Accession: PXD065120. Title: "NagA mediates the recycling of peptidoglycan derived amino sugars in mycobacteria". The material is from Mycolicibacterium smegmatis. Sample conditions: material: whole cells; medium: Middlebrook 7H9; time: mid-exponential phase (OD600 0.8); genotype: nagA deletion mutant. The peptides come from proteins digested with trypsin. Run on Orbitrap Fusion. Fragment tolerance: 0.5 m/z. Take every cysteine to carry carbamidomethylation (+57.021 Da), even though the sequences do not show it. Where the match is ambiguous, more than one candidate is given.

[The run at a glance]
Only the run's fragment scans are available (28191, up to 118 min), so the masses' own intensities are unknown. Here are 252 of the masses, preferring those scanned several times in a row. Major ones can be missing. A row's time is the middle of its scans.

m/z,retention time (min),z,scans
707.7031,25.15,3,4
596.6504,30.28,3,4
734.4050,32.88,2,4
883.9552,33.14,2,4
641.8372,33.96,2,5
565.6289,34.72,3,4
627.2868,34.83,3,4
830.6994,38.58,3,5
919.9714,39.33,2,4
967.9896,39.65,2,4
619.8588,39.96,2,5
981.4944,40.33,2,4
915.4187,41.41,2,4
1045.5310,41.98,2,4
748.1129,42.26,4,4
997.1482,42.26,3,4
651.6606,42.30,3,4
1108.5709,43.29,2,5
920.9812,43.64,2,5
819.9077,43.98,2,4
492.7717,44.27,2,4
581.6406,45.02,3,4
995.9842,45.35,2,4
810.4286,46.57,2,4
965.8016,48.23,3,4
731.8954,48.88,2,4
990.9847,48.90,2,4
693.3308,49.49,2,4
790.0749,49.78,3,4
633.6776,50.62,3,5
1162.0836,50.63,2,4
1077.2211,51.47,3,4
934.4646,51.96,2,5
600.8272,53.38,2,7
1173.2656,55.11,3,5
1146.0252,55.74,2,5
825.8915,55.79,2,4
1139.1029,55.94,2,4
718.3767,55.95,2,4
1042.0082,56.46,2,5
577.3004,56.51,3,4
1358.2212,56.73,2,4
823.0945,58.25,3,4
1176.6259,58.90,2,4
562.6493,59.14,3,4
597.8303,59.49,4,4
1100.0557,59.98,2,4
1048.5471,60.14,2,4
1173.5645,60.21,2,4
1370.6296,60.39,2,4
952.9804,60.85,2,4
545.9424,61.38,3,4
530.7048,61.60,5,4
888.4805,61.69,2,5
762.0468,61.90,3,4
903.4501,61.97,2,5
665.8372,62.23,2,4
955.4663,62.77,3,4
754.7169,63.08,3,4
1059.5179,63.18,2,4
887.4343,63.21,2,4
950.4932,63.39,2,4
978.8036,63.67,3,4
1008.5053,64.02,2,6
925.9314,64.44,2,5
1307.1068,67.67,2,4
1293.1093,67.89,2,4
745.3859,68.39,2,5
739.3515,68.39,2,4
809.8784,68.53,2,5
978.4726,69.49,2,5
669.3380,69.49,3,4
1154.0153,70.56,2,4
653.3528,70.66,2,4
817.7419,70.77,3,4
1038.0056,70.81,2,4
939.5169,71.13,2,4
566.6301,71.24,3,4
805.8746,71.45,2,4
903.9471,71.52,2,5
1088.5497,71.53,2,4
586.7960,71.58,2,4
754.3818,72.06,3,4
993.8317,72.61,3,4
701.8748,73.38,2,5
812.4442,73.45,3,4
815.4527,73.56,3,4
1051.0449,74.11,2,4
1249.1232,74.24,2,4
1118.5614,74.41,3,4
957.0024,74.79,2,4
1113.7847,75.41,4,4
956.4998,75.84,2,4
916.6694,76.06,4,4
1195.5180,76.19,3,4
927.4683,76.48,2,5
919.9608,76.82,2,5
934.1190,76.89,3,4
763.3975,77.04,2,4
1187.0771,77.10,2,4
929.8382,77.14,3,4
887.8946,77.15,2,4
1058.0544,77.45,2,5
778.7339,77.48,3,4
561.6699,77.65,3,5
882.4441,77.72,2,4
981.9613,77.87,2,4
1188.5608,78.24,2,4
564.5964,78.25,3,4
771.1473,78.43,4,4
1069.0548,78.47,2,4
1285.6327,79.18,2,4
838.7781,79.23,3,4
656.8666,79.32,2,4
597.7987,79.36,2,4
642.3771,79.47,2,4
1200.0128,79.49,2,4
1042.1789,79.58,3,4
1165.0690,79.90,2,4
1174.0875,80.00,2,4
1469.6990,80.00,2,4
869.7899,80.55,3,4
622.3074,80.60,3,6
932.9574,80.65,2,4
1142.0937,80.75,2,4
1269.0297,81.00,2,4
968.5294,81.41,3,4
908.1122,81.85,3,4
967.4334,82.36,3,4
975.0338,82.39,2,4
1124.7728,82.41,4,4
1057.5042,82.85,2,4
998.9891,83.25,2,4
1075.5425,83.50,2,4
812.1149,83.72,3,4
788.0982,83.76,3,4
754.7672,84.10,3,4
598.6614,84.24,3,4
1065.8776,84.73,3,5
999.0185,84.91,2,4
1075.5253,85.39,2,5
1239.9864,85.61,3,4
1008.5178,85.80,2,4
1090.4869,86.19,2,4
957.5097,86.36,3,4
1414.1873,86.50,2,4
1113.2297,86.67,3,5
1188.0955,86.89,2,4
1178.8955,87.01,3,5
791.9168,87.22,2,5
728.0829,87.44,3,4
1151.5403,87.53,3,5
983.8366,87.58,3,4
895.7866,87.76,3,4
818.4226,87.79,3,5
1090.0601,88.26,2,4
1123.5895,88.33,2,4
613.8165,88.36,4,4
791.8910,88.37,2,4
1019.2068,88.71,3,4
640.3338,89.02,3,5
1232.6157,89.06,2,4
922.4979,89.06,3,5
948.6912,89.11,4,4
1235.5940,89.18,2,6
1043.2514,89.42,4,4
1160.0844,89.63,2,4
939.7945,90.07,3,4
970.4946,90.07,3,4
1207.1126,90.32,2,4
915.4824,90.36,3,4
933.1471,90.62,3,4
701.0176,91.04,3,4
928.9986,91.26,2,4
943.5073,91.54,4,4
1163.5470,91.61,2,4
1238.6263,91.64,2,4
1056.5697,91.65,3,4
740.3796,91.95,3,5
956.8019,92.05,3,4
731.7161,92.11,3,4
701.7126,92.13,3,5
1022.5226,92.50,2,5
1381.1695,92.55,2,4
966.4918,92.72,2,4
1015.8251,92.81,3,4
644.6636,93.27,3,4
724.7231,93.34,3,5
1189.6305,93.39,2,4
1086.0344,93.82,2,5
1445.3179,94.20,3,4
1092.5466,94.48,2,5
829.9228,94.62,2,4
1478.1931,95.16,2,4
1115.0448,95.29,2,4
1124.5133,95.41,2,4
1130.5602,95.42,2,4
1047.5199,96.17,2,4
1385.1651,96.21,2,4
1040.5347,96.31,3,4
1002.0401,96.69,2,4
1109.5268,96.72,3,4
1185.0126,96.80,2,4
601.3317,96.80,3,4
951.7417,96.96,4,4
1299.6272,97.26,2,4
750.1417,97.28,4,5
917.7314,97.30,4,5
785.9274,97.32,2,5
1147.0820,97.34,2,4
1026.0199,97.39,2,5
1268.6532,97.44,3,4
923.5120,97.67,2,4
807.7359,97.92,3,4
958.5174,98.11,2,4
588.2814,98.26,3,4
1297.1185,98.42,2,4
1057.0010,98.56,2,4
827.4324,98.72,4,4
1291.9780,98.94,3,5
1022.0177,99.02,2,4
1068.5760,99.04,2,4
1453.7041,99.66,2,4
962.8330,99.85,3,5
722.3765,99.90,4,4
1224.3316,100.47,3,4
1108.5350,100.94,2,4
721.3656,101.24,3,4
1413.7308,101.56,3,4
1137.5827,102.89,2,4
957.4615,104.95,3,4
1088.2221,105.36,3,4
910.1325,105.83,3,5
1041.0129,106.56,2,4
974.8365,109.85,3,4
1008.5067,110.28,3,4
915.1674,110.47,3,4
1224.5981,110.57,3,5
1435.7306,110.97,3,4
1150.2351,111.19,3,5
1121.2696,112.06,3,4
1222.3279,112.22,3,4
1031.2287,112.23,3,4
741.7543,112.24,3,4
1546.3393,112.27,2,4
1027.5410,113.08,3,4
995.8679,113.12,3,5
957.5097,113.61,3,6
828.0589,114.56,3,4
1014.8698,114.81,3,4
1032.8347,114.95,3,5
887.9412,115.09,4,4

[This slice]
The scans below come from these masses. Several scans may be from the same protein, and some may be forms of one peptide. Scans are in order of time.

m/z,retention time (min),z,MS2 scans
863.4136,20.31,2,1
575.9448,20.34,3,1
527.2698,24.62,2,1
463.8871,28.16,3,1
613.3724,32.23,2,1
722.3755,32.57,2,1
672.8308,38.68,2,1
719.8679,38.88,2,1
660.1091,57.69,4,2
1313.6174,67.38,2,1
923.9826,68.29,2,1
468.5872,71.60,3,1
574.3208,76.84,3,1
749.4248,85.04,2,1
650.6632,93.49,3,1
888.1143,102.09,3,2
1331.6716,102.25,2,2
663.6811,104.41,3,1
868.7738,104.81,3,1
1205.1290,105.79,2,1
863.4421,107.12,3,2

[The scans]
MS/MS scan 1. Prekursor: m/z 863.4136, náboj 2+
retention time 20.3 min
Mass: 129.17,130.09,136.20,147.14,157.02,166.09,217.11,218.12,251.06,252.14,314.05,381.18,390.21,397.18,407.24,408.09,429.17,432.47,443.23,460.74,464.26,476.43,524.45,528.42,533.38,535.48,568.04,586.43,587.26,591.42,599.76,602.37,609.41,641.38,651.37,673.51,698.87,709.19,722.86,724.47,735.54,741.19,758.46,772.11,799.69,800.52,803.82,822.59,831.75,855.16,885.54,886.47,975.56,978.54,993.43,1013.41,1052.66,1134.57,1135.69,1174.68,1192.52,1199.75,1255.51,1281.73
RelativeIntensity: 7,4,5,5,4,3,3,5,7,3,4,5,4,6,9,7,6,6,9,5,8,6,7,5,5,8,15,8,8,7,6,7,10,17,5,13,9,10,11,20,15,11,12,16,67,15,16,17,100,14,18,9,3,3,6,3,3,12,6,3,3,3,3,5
Identified fragments: 129.17 is y1-H2O; 136.20 is imm(Y); 147.14 is y1; 218.12 is y2; 251.06 is b2; 381.18 is y3; 390.21 is b3-NH3; 407.24 is b3; 443.23 is b7^2; 476.43 is a4; 528.42 is y4; 651.37 is b5; 673.51 is b11^2; 885.54 is b7; 886.47 is b7 13C; 978.54 is y8
Ranked matches:
1. LHRPM(ox)PHPSEM(ox)YAK | high
Protein: AP endonuclease, family protein 2 (MSMEG_6790, A0R760)

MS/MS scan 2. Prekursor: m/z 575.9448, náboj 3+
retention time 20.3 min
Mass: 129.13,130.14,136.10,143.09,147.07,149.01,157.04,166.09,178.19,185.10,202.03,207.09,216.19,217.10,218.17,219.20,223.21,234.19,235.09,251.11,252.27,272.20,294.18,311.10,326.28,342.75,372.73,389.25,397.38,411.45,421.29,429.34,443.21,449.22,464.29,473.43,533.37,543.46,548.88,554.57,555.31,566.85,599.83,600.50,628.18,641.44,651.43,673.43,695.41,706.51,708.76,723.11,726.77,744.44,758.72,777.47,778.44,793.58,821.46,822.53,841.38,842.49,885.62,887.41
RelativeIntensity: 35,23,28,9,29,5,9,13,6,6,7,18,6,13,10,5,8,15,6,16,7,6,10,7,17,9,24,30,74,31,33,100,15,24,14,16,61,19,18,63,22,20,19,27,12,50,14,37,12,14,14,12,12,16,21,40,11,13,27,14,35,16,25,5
Same neutral mass as scan 1, in a different charge state and at about the same time. Recurring here: that scan's b2, b5, b7, b7^2, b11^2 and y1.
Identified fragments: 129.13 is y1-H2O; 136.10 is imm(Y); 147.07 is y1; 223.21 is a2; 251.11 is b2; 326.28 is b5^2; 372.73 is y6^2; 389.25 is b3-H2O; 421.29 is y7^2; 443.21 is b7^2; 599.83 is b10^2; 651.43 is b5; 673.43 is b11^2; 744.44 is y6; 841.38 is y7; 842.49 is y7 13C; 885.62 is b7
Ranked matches:
1. LHRPM(ox)PHPSEM(ox)YAK | high
Protein: AP endonuclease, family protein 2 (MSMEG_6790, A0R760)

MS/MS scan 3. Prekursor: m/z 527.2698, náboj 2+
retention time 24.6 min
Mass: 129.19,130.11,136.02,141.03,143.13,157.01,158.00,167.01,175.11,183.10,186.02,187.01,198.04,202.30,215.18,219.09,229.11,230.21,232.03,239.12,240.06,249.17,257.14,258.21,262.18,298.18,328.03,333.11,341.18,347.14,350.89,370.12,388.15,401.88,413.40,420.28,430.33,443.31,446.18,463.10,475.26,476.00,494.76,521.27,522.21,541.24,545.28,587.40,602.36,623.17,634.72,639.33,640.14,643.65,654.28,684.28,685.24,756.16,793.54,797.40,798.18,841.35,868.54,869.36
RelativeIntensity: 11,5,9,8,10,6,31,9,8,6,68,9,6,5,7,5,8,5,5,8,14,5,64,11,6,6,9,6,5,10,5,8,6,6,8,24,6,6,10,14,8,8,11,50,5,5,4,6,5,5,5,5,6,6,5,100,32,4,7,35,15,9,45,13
Identified fragments: 136.02 is imm(Y); 157.01 is y1-H2O; 158.00 is a2; 175.11 is y1; 186.02 is b2; 215.18 is y2-NH3; 229.11 is a3; 232.03 is y2; 239.12 is b3-H2O; 240.06 is b3-NH3; 257.14 is b3; 333.11 is y3; 370.12 is b4; 420.28 is y4; 521.27 is y5; 522.21 is y5 13C; 684.28 is y6; 685.24 is y6 13C; 797.40 is y7; 868.54 is y8; 869.36 is y8 13C
Ranked matches:
1. NAAIYTSTGR | high
Protein: Queuine tRNA-ribosyltransferase (tgt, A0R5U3)

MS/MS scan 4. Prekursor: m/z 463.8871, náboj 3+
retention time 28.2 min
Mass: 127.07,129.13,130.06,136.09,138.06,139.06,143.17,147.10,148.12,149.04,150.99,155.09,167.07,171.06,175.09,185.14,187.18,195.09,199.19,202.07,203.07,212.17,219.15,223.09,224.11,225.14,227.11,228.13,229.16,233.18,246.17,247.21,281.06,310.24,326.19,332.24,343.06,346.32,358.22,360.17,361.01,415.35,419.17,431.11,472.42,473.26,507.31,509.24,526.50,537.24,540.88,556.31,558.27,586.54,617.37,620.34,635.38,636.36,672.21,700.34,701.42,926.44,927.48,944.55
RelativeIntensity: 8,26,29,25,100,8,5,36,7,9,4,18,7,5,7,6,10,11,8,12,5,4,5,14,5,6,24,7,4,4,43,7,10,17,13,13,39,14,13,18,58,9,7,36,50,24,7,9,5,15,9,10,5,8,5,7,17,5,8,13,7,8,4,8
Identified fragments: 129.13 is y1-H2O; 130.06 is y1-NH3; 136.09 is imm(Y); 147.10 is y1; 219.15 is b2; 246.17 is y2; 281.06 is b6^2; 358.22 is y3-NH3; 415.35 is y7^2; 472.42 is y4; 586.54 is y11^2; 617.37 is y5-H2O; 635.38 is y5; 636.36 is y5 13C; 926.44 is y8-H2O; 944.55 is y8
Ranked matches:
1. AM(ox)GGIDGHYPEVK | high
Protein: SnoaL-like domain-containing protein (MSMEI_2373, I7G6J1)

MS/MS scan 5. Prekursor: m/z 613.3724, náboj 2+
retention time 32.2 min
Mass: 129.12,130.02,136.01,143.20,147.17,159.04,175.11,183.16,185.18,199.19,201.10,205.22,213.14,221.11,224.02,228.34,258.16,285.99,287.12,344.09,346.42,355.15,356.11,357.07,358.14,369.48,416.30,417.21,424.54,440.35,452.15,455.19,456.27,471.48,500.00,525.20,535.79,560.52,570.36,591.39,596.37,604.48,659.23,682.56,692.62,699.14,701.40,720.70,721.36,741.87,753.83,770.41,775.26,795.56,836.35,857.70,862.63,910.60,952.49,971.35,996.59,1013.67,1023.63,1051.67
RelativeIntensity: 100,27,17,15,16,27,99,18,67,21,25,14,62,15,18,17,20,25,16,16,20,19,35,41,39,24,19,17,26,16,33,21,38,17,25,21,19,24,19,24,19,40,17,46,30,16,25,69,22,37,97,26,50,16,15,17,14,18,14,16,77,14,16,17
Identified fragments: 175.11 is y1; 185.18 is a2; 213.14 is b2; 456.27 is y4; 596.37 is b6-H2O; 604.48 is p-H2O^2; 770.41 is b7; 1013.67 is y9; 1051.67 is b10
Ranked matches:
1. VLSNLSRPLAR | fairly high
Protein: Acyl-CoA dehydrogenase FadE6 (fadE6, I7FDS5)

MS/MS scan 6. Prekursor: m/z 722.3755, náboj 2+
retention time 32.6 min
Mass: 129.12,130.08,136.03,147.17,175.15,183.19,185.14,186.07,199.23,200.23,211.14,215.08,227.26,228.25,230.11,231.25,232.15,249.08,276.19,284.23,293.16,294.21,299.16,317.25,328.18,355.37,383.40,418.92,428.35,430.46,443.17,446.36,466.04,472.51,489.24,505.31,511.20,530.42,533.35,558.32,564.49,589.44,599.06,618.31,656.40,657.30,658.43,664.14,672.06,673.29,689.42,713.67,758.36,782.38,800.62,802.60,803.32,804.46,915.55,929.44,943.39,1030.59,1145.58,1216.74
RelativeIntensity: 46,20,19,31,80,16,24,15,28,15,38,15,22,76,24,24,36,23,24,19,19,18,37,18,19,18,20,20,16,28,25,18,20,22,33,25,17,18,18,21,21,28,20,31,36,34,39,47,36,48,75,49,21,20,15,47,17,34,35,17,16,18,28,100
Identified fragments: 175.15 is y1; 211.14 is b2-NH3; 228.25 is b2; 299.16 is b3; 489.24 is y4; 511.20 is b5-H2O; 564.49 is y10-H2O^2; 618.31 is y5; 673.29 is y12^2; 689.42 is y6; 713.67 is p-H2O^2; 802.60 is y7; 915.55 is y8; 1030.59 is y9; 1145.58 is y10; 1216.74 is y11
Ranked matches:
1. VQADDIIAEGKER | high
Protein: Queuine tRNA-ribosyltransferase (tgt, A0R5U3)

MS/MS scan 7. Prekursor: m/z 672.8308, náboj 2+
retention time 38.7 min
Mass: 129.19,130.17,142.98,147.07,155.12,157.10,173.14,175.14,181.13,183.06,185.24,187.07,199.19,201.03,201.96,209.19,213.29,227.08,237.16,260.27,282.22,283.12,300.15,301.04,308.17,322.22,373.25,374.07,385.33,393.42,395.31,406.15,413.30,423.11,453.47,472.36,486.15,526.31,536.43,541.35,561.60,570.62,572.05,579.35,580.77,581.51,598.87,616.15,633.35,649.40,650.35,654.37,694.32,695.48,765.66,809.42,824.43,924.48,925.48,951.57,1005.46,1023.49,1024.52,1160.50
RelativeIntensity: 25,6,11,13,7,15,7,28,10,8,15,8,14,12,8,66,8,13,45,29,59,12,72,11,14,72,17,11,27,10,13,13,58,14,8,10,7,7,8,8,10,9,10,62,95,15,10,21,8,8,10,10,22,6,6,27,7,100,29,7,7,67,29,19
Identified fragments: 157.10 is a2 or y1-H2O; 175.14 is y1; 185.24 is b2; 322.22 is y2 or b3; 406.15 is y3-NH3; 423.11 is y3; 536.43 is b5; 579.35 is y5; 580.77 is y10^2; 633.35 is b6-H2O; 694.32 is y6; 695.48 is y6 13C; 809.42 is y7; 924.48 is y8; 925.48 is y8 13C; 1023.49 is y9; 1024.52 is y9 13C; 1160.50 is y10
Ranked matches:
1. LAHVDDDGVTFR | high
Protein: Queuine tRNA-ribosyltransferase (tgt, A0R5U3)

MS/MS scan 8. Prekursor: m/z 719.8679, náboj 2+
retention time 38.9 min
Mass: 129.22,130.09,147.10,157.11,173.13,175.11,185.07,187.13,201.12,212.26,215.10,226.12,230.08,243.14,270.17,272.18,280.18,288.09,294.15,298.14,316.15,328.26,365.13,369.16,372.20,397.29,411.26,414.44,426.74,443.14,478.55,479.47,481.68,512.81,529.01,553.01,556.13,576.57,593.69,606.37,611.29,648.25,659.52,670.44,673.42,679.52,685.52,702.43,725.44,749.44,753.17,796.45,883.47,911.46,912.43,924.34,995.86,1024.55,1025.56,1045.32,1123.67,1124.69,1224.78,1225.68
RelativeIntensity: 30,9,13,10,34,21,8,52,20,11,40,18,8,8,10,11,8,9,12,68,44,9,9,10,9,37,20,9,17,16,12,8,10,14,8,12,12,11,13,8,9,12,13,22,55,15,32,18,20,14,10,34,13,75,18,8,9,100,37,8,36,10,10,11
Identified fragments: 157.11 is y1-H2O; 175.11 is y1; 187.13 is a2; 215.10 is b2; 288.09 is a3; 298.14 is b3-H2O; 316.15 is b3; 397.29 is b4-H2O; 411.26 is y3; 512.81 is y9^2; 611.29 is y5; 725.44 is y6; 796.45 is y7; 911.46 is y8; 912.43 is y8 13C; 1024.55 is y9; 1025.56 is y9 13C; 1123.67 is y10; 1124.69 is y10 13C; 1224.78 is y11
Ranked matches:
1. DVTVLDANAEHVR | high
Protein: 2-dehydropantoate 2-reductase (panE, A0R5Z9)

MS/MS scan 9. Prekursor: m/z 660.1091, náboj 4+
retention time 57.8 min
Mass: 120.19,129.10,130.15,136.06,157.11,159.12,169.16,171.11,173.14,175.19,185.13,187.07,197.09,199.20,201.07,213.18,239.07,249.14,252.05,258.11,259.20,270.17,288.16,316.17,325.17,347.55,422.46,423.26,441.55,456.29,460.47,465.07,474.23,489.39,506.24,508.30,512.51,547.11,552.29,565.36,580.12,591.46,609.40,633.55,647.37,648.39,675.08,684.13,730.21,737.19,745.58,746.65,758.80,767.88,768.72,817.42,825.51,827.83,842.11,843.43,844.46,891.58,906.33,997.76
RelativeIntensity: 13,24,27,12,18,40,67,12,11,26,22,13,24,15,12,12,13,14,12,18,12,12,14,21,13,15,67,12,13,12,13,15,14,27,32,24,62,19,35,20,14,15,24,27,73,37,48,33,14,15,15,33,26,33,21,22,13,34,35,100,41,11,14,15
Identified fragments: 120.19 is imm(F); 129.10 is a2 or y1-H2O; 157.11 is b2; 258.11 is b3; 422.46 is b8^2 or y9^2; 489.39 is y5; 508.30 is b5; 512.51 is b15^3; 552.29 is y11^2; 609.40 is b6; 633.55 is b12^2; 647.37 is y7; 648.39 is y7 13C; 675.08 is b13-H2O^2; 684.13 is b13^2; 746.65 is y8; 767.88 is b15^2; 825.51 is y9-H2O or b8-H2O; 827.83 is y24^3; 843.43 is y9 or b8
Ranked matches:
1. VGTIHTPHGDIHTPAFIPVGTAATVK | high
Protein: Queuine tRNA-ribosyltransferase (tgt, A0R5U3)

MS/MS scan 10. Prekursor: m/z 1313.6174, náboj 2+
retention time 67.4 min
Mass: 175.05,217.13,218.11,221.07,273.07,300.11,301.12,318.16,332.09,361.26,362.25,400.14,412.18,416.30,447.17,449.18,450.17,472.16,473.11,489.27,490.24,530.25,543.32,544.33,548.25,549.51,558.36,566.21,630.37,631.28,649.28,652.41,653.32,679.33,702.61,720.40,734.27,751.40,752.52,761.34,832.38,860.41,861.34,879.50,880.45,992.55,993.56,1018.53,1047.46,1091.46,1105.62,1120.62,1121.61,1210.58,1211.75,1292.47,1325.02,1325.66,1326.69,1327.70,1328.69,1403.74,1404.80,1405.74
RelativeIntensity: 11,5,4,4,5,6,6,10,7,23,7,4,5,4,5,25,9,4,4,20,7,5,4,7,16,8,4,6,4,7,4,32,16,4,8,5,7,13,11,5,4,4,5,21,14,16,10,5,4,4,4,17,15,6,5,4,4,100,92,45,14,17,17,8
Identified fragments: 175.05 is y1; 300.11 is b3-H2O; 318.16 is b3; 472.16 is y4-H2O; 630.37 is y6-H2O; 631.28 is y6-NH3; 761.34 is y7; 1018.53 is b8; 1091.46 is y11
Ranked matches:
1. GEMIWCQLFSEPGAGSDLASLTTR | fairly high
Protein: Acyl-CoA dehydrogenase FadE6 (fadE6, I7FDS5)

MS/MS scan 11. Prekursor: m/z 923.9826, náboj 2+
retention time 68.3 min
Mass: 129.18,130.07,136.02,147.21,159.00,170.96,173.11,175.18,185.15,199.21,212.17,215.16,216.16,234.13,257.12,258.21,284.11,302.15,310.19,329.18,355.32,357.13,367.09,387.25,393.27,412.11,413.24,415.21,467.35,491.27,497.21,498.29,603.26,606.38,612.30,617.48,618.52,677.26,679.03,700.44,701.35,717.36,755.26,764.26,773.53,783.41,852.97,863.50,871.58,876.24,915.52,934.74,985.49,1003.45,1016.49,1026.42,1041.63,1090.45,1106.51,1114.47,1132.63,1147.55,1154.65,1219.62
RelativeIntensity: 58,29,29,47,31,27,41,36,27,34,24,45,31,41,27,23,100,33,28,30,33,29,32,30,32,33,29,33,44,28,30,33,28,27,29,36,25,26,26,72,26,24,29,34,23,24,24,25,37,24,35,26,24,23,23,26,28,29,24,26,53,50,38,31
Identified fragments: 129.18 is y1-H2O; 147.21 is y1; 234.13 is y2; 284.11 is b3-H2O; 302.15 is b3; 387.25 is a4; 415.21 is b4; 498.29 is b5-H2O; 603.26 is y6; 700.44 is y7 or b7; 717.36 is y15^2; 773.53 is y16^2; 1016.49 is y10-NH3; 1090.45 is y11; 1147.55 is y12
Ranked matches:
1. STLLTLAGGDAM(ox)PNAAISK | fairly high
Protein: Acyl-CoA dehydrogenase FadE6 (fadE6, I7FDS5)

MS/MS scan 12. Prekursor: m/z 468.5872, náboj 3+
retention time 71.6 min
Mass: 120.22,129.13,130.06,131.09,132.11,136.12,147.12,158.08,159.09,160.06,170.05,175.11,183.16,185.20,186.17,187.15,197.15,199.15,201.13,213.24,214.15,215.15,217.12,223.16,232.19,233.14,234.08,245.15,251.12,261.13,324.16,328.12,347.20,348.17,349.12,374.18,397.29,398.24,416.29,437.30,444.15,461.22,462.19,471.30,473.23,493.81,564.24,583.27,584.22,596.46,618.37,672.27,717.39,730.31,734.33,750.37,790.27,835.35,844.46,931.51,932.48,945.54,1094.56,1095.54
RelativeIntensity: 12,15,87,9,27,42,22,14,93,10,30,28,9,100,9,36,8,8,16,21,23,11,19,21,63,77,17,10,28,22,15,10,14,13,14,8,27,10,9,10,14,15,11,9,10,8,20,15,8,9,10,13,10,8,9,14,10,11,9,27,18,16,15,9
Identified fragments: 120.22 is imm(F); 129.13 is y1-H2O; 136.12 is imm(Y); 147.12 is y1; 159.09 is imm(W); 185.20 is a2; 213.24 is b2; 397.29 is y3; 398.24 is y3 13C; 473.23 is b4; 583.27 is y4; 596.46 is y9^2; 730.31 is y5; 844.46 is y6; 931.51 is y7; 932.48 is y7 13C; 1094.56 is y8; 1095.54 is y8 13C
Ranked matches:
1. VLPYSNFWHIK | high
Protein: AP endonuclease, family protein 2 (MSMEG_6790, A0R760)

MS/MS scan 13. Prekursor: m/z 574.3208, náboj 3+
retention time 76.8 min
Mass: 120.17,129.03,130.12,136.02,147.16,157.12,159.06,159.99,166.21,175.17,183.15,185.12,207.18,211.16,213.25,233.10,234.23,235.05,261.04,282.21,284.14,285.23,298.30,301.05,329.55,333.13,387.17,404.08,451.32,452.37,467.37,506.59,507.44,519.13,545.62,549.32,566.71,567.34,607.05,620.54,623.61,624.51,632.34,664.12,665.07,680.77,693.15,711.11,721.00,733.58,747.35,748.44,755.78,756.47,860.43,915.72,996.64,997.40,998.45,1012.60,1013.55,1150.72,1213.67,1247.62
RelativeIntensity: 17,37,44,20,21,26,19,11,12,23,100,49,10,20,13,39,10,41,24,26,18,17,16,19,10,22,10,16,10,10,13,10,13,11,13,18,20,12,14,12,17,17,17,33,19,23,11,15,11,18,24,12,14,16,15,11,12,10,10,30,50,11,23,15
Identified fragments: 129.03 is y1-H2O; 130.12 is y1-NH3; 147.16 is y1; 183.15 is a2; 211.16 is b2; 282.21 is b3; 545.62 is b10^2; 632.34 is y6; 664.12 is y12^2; 747.35 is y7; 748.44 is y7 13C; 755.78 is y14^2; 860.43 is y8; 1213.67 is y11
Ranked matches:
1. PIAILSEHIDLADSVK | high
Protein: Acyl-CoA dehydrogenase FadE6 (fadE6, I7FDS5)

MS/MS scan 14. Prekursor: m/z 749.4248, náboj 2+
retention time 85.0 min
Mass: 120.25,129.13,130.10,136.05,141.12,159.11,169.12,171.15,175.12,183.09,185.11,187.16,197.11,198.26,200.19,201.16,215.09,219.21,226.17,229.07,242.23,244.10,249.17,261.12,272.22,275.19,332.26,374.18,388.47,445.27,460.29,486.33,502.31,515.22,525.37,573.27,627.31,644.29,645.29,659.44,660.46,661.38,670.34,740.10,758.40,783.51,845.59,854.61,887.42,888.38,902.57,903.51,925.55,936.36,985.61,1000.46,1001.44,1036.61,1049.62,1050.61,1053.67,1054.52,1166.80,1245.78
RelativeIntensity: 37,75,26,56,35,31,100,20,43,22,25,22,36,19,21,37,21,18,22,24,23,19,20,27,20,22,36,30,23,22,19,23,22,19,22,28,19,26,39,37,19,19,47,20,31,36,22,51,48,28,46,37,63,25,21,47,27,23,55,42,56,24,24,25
Identified fragments: 136.05 is imm(Y); 141.12 is a2; 169.12 is b2; 175.12 is y1; 332.26 is b3; 445.27 is b4; 573.27 is b5; 627.31 is b6-NH3; 644.29 is b6; 670.34 is y6; 783.51 is y7; 854.61 is y8; 925.55 is y9; 1036.61 is y10-NH3; 1053.67 is y10; 1054.52 is y10 13C; 1166.80 is y11
Ranked matches:
1. APYLQAALGPLVER | high
Protein: 2-dehydropantoate 2-reductase (panE, A0R5Z9)

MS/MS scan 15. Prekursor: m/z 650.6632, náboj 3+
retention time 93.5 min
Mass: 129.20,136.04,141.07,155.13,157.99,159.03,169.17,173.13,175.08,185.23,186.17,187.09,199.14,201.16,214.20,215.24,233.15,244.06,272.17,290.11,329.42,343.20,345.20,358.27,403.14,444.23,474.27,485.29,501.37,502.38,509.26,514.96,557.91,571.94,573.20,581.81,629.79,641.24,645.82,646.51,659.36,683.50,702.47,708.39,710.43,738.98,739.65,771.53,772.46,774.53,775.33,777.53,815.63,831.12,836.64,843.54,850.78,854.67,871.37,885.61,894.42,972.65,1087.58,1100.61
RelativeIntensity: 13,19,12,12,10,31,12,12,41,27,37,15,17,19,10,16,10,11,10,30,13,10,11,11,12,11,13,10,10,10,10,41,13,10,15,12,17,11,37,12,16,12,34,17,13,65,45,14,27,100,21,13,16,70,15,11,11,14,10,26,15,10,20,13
Identified fragments: 173.13 is y3^2; 175.08 is y1; 272.17 is b3-H2O; 290.11 is b3; 345.20 is y3; 403.14 is b4; 444.23 is y4; 474.27 is b5; 514.96 is y9^2; 573.20 is y5; 645.82 is y11^2; 710.43 is y12^2; 738.98 is y13^2; 774.53 is y14^2; 831.12 is y15^2
Ranked matches:
1. AAM(ox)LAGEFDALRDEVLGR | high
Protein: Queuine tRNA-ribosyltransferase (tgt, A0R5U3)

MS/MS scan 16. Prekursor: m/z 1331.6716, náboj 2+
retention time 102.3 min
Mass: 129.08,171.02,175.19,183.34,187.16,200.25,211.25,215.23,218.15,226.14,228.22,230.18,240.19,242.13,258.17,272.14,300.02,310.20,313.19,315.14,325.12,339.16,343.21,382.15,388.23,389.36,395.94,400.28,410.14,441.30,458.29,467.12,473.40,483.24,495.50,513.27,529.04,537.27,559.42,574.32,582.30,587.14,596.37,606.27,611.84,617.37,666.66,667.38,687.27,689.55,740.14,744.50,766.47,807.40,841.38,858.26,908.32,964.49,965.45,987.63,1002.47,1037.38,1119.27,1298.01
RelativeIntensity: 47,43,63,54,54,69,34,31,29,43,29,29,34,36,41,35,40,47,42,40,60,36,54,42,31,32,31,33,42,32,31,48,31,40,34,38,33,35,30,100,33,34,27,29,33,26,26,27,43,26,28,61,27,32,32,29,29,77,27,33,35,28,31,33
Identified fragments: 129.08 is y1-H2O; 171.02 is b2; 242.13 is b3; 325.12 is b4-H2O; 343.21 is b4; 389.36 is y3; 513.27 is b6; 574.32 is y6; 687.27 is y7; 744.50 is y8; 841.38 is b9; 964.49 is y10; 965.45 is y10 13C
Ranked matches:
1. GLATIGEQAGPAEGLAFDGYGIGGALEK | fairly high
Protein: Queuine tRNA-ribosyltransferase (tgt, A0R5U3)

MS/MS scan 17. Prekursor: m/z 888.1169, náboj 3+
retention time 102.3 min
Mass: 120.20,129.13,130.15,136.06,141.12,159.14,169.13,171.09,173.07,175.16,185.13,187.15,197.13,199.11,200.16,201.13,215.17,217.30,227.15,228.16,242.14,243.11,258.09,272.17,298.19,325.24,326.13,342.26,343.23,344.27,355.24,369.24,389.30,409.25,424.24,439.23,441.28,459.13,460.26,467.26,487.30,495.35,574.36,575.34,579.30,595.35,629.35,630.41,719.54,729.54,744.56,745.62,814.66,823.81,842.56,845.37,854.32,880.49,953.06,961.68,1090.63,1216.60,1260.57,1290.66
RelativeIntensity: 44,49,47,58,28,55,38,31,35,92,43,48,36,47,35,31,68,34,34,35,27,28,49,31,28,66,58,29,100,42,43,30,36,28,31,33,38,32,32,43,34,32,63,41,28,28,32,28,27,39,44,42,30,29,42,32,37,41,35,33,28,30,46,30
Same neutral mass as scan 16, in a different charge state and at about the same time. The peaks in common include scan 16's b2, b3, b4, y3, y6 and y8.
Identified fragments: 120.20 is imm(F); 129.13 is y1-H2O; 136.06 is imm(Y); 171.09 is b2; 242.14 is b3; 343.23 is b4; 389.30 is y3; 460.26 is y4; 574.36 is y6; 744.56 is y8
Ranked matches:
1. GLATIGEQAGPAEGLAFDGYGIGGALEK | fairly high
Protein: Queuine tRNA-ribosyltransferase (tgt, A0R5U3)

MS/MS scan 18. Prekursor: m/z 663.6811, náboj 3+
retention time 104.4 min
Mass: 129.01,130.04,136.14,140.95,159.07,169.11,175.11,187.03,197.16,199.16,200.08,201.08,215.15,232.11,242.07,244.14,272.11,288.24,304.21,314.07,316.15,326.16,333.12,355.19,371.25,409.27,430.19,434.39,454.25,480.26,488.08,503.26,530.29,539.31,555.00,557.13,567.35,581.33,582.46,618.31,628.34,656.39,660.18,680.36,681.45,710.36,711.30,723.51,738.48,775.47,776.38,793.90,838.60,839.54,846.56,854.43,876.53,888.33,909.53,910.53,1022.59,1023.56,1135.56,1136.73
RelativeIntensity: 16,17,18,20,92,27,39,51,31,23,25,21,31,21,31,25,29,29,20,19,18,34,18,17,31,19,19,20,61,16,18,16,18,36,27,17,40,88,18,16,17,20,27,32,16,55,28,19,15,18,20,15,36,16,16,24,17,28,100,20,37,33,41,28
Identified fragments: 159.07 is a2; 169.11 is b2-H2O; 175.11 is y1; 187.03 is b2; 232.11 is y2; 288.24 is b3; 316.15 is y3-NH3; 333.12 is y3; 434.39 is y4; 567.35 is b11-H2O^2; 581.33 is y5; 582.46 is y5 13C; 710.36 is y6; 711.30 is y6 13C; 838.60 is y7; 839.54 is y7 13C; 854.43 is b8; 909.53 is y8; 910.53 is y8 13C; 1022.59 is y9; 1135.56 is y10; 1136.73 is y10 13C
Ranked matches:
1. DATPVEQIIIAQEFTTGR | high
Protein: Acyl-CoA dehydrogenase FadE6 (fadE6, I7FDS5)

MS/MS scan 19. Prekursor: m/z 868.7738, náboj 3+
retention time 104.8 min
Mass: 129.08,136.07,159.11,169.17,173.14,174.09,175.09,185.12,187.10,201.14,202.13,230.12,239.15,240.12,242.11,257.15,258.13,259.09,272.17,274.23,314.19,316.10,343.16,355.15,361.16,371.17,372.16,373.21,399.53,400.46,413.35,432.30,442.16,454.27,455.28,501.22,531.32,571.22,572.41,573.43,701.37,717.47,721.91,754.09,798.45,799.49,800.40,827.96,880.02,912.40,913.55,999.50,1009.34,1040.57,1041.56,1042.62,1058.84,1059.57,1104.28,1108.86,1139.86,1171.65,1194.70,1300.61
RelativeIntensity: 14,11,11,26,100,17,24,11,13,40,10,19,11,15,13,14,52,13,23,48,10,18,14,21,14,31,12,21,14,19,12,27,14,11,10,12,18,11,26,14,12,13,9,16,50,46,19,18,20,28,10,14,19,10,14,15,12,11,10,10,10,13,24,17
Identified fragments: 136.07 is imm(Y); 159.11 is imm(W); 175.09 is y1; 230.12 is a2; 240.12 is b2-H2O; 257.15 is y2-NH3; 258.13 is b2; 274.23 is y2; 343.16 is a3; 371.17 is b3; 442.16 is b4; 571.22 is b5; 754.09 is y13^2
Ranked matches:
1. AWLAEVLPAFPAYAHM(ox)LGNFDVR | fairly high
Protein: SnoaL-like domain-containing protein (MSMEI_2373, I7G6J1)

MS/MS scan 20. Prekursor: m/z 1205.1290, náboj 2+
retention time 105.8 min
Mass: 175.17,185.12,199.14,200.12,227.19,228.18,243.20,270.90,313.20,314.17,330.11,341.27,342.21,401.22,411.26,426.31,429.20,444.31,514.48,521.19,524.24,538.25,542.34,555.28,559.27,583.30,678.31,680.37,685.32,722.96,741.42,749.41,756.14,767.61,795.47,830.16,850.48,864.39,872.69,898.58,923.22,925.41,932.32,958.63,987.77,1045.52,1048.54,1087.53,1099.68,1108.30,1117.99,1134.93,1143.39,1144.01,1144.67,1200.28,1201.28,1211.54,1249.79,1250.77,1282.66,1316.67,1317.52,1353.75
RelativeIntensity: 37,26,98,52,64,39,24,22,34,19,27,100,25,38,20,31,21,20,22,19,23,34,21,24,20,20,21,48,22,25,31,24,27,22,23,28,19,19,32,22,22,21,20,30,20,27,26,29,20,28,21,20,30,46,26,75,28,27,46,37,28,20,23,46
Identified fragments: 175.17 is y1; 185.12 is a2; 401.22 is a4; 411.26 is b4-H2O; 429.20 is b4; 514.48 is a5; 524.24 is b5-H2O; 542.34 is b5; 749.41 is y7; 864.39 is y8; 872.69 is b9; 925.41 is b10-H2O; 1048.54 is y10; 1211.54 is y11; 1282.66 is y12; 1353.75 is y13
Ranked matches:
1. VLSELASGDAIAAYALDSTLTATR | fairly high
Protein: Acyl-CoA dehydrogenase FadE6 (fadE6, I7FDS5)

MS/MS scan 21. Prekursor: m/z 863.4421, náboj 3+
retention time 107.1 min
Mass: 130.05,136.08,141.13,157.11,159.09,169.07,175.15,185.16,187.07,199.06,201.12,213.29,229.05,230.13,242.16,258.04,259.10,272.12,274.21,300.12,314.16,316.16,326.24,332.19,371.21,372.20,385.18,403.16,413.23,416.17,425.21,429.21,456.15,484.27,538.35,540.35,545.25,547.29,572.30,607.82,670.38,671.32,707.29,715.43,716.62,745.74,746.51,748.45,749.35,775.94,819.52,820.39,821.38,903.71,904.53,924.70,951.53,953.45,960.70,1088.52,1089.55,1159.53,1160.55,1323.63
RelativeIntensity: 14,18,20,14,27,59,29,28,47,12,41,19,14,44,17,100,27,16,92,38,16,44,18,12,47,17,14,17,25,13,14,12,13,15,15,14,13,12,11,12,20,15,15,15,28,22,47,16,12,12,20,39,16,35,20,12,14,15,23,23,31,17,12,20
Relative to scan 19, the neutral mass is about 16.00 Da lighter. The peaks in common include that scan's b2, b3, y1 and y2. Shifted by that mass, divided by the ion's charge: scan 19's y13^2 to 745.74.
Identified fragments: 136.08 is imm(Y); 157.11 is y1-H2O; 159.09 is imm(W); 175.15 is y1; 230.13 is a2; 258.04 is b2; 274.21 is y2; 371.21 is b3; 670.38 is b6; 707.29 is y6; 715.43 is b13^2; 716.62 is y19^3; 745.74 is y13^2; 819.52 is y14^2 or b15^2; 820.39 is y7; 821.38 is y7 13C; 903.71 is y16^2; 951.53 is b9 or y8; 1088.52 is y9; 1159.53 is y10; 1160.55 is y10 13C
Ranked matches:
1. AWLAEVLPAFPAYAHMLGNFDVR | high
Protein: SnoaL-like domain-containing protein (MSMEI_2373, I7G6J1)

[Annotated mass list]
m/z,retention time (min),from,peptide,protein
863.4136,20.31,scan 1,LHRPM(ox)PHPSEM(ox)YAK,"AP endonuclease, family protein 2 (A0R760)"
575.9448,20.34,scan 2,LHRPM(ox)PHPSEM(ox)YAK,"AP endonuclease, family protein 2 (A0R760)"
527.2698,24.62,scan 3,NAAIYTSTGR,tgt
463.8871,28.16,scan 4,AM(ox)GGIDGHYPEVK,SnoaL-like domain-containing protein (I7G6J1)
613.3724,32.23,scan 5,VLSNLSRPLAR,fadE6
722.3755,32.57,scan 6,VQADDIIAEGKER,tgt
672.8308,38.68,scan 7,LAHVDDDGVTFR,tgt
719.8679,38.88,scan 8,DVTVLDANAEHVR,panE
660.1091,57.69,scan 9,VGTIHTPHGDIHTPAFIPVGTAATVK,tgt
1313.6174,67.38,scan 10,GEMIWCQLFSEPGAGSDLASLTTR,fadE6
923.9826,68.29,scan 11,STLLTLAGGDAM(ox)PNAAISK,fadE6
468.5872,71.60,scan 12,VLPYSNFWHIK,"AP endonuclease, family protein 2 (A0R760)"
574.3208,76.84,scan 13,PIAILSEHIDLADSVK,fadE6
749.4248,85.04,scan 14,APYLQAALGPLVER,panE
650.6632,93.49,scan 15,AAM(ox)LAGEFDALRDEVLGR,tgt
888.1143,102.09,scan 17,GLATIGEQAGPAEGLAFDGYGIGGALEK,tgt
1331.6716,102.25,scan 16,GLATIGEQAGPAEGLAFDGYGIGGALEK,tgt
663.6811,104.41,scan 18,DATPVEQIIIAQEFTTGR,fadE6
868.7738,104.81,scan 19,AWLAEVLPAFPAYAHM(ox)LGNFDVR,SnoaL-like domain-containing protein (I7G6J1)
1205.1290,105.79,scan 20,VLSELASGDAIAAYALDSTLTATR,fadE6
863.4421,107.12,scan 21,AWLAEVLPAFPAYAHMLGNFDVR,SnoaL-like domain-containing protein (I7G6J1)

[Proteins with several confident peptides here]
- Scans 1, 2 and 12: 2 peptides of AP endonuclease, family protein 2 (MSMEG_6790, A0R760). These scans cover residues 210-234 of its 306 residues.
- Scans 3, 6, 7, 9, 15, 16 and 17: 6 peptides of Queuine tRNA-ribosyltransferase (tgt, A0R5U3). These scans cover residues 19-44, 118-142, 237-264, 317-326 and 390-407 of its 414 residues.
- Scans 4, 19 and 21: 2 peptides of SnoaL-like domain-containing protein (MSMEI_2373, I7G6J1). These scans cover residues 51-86 of its 149 residues.
- Scans 5, 10, 11, 13, 18 and 20: 6 peptides of Acyl-CoA dehydrogenase FadE6 (fadE6, I7FDS5). These scans cover residues 2-17, 110-133, 205-215, 419-436, 471-494 and 647-665 of its 734 residues.
- Scans 8 and 14: 2 peptides of 2-dehydropantoate 2-reductase (panE, A0R5Z9). These scans cover residues 28-40 and 82-95 of its 340 residues.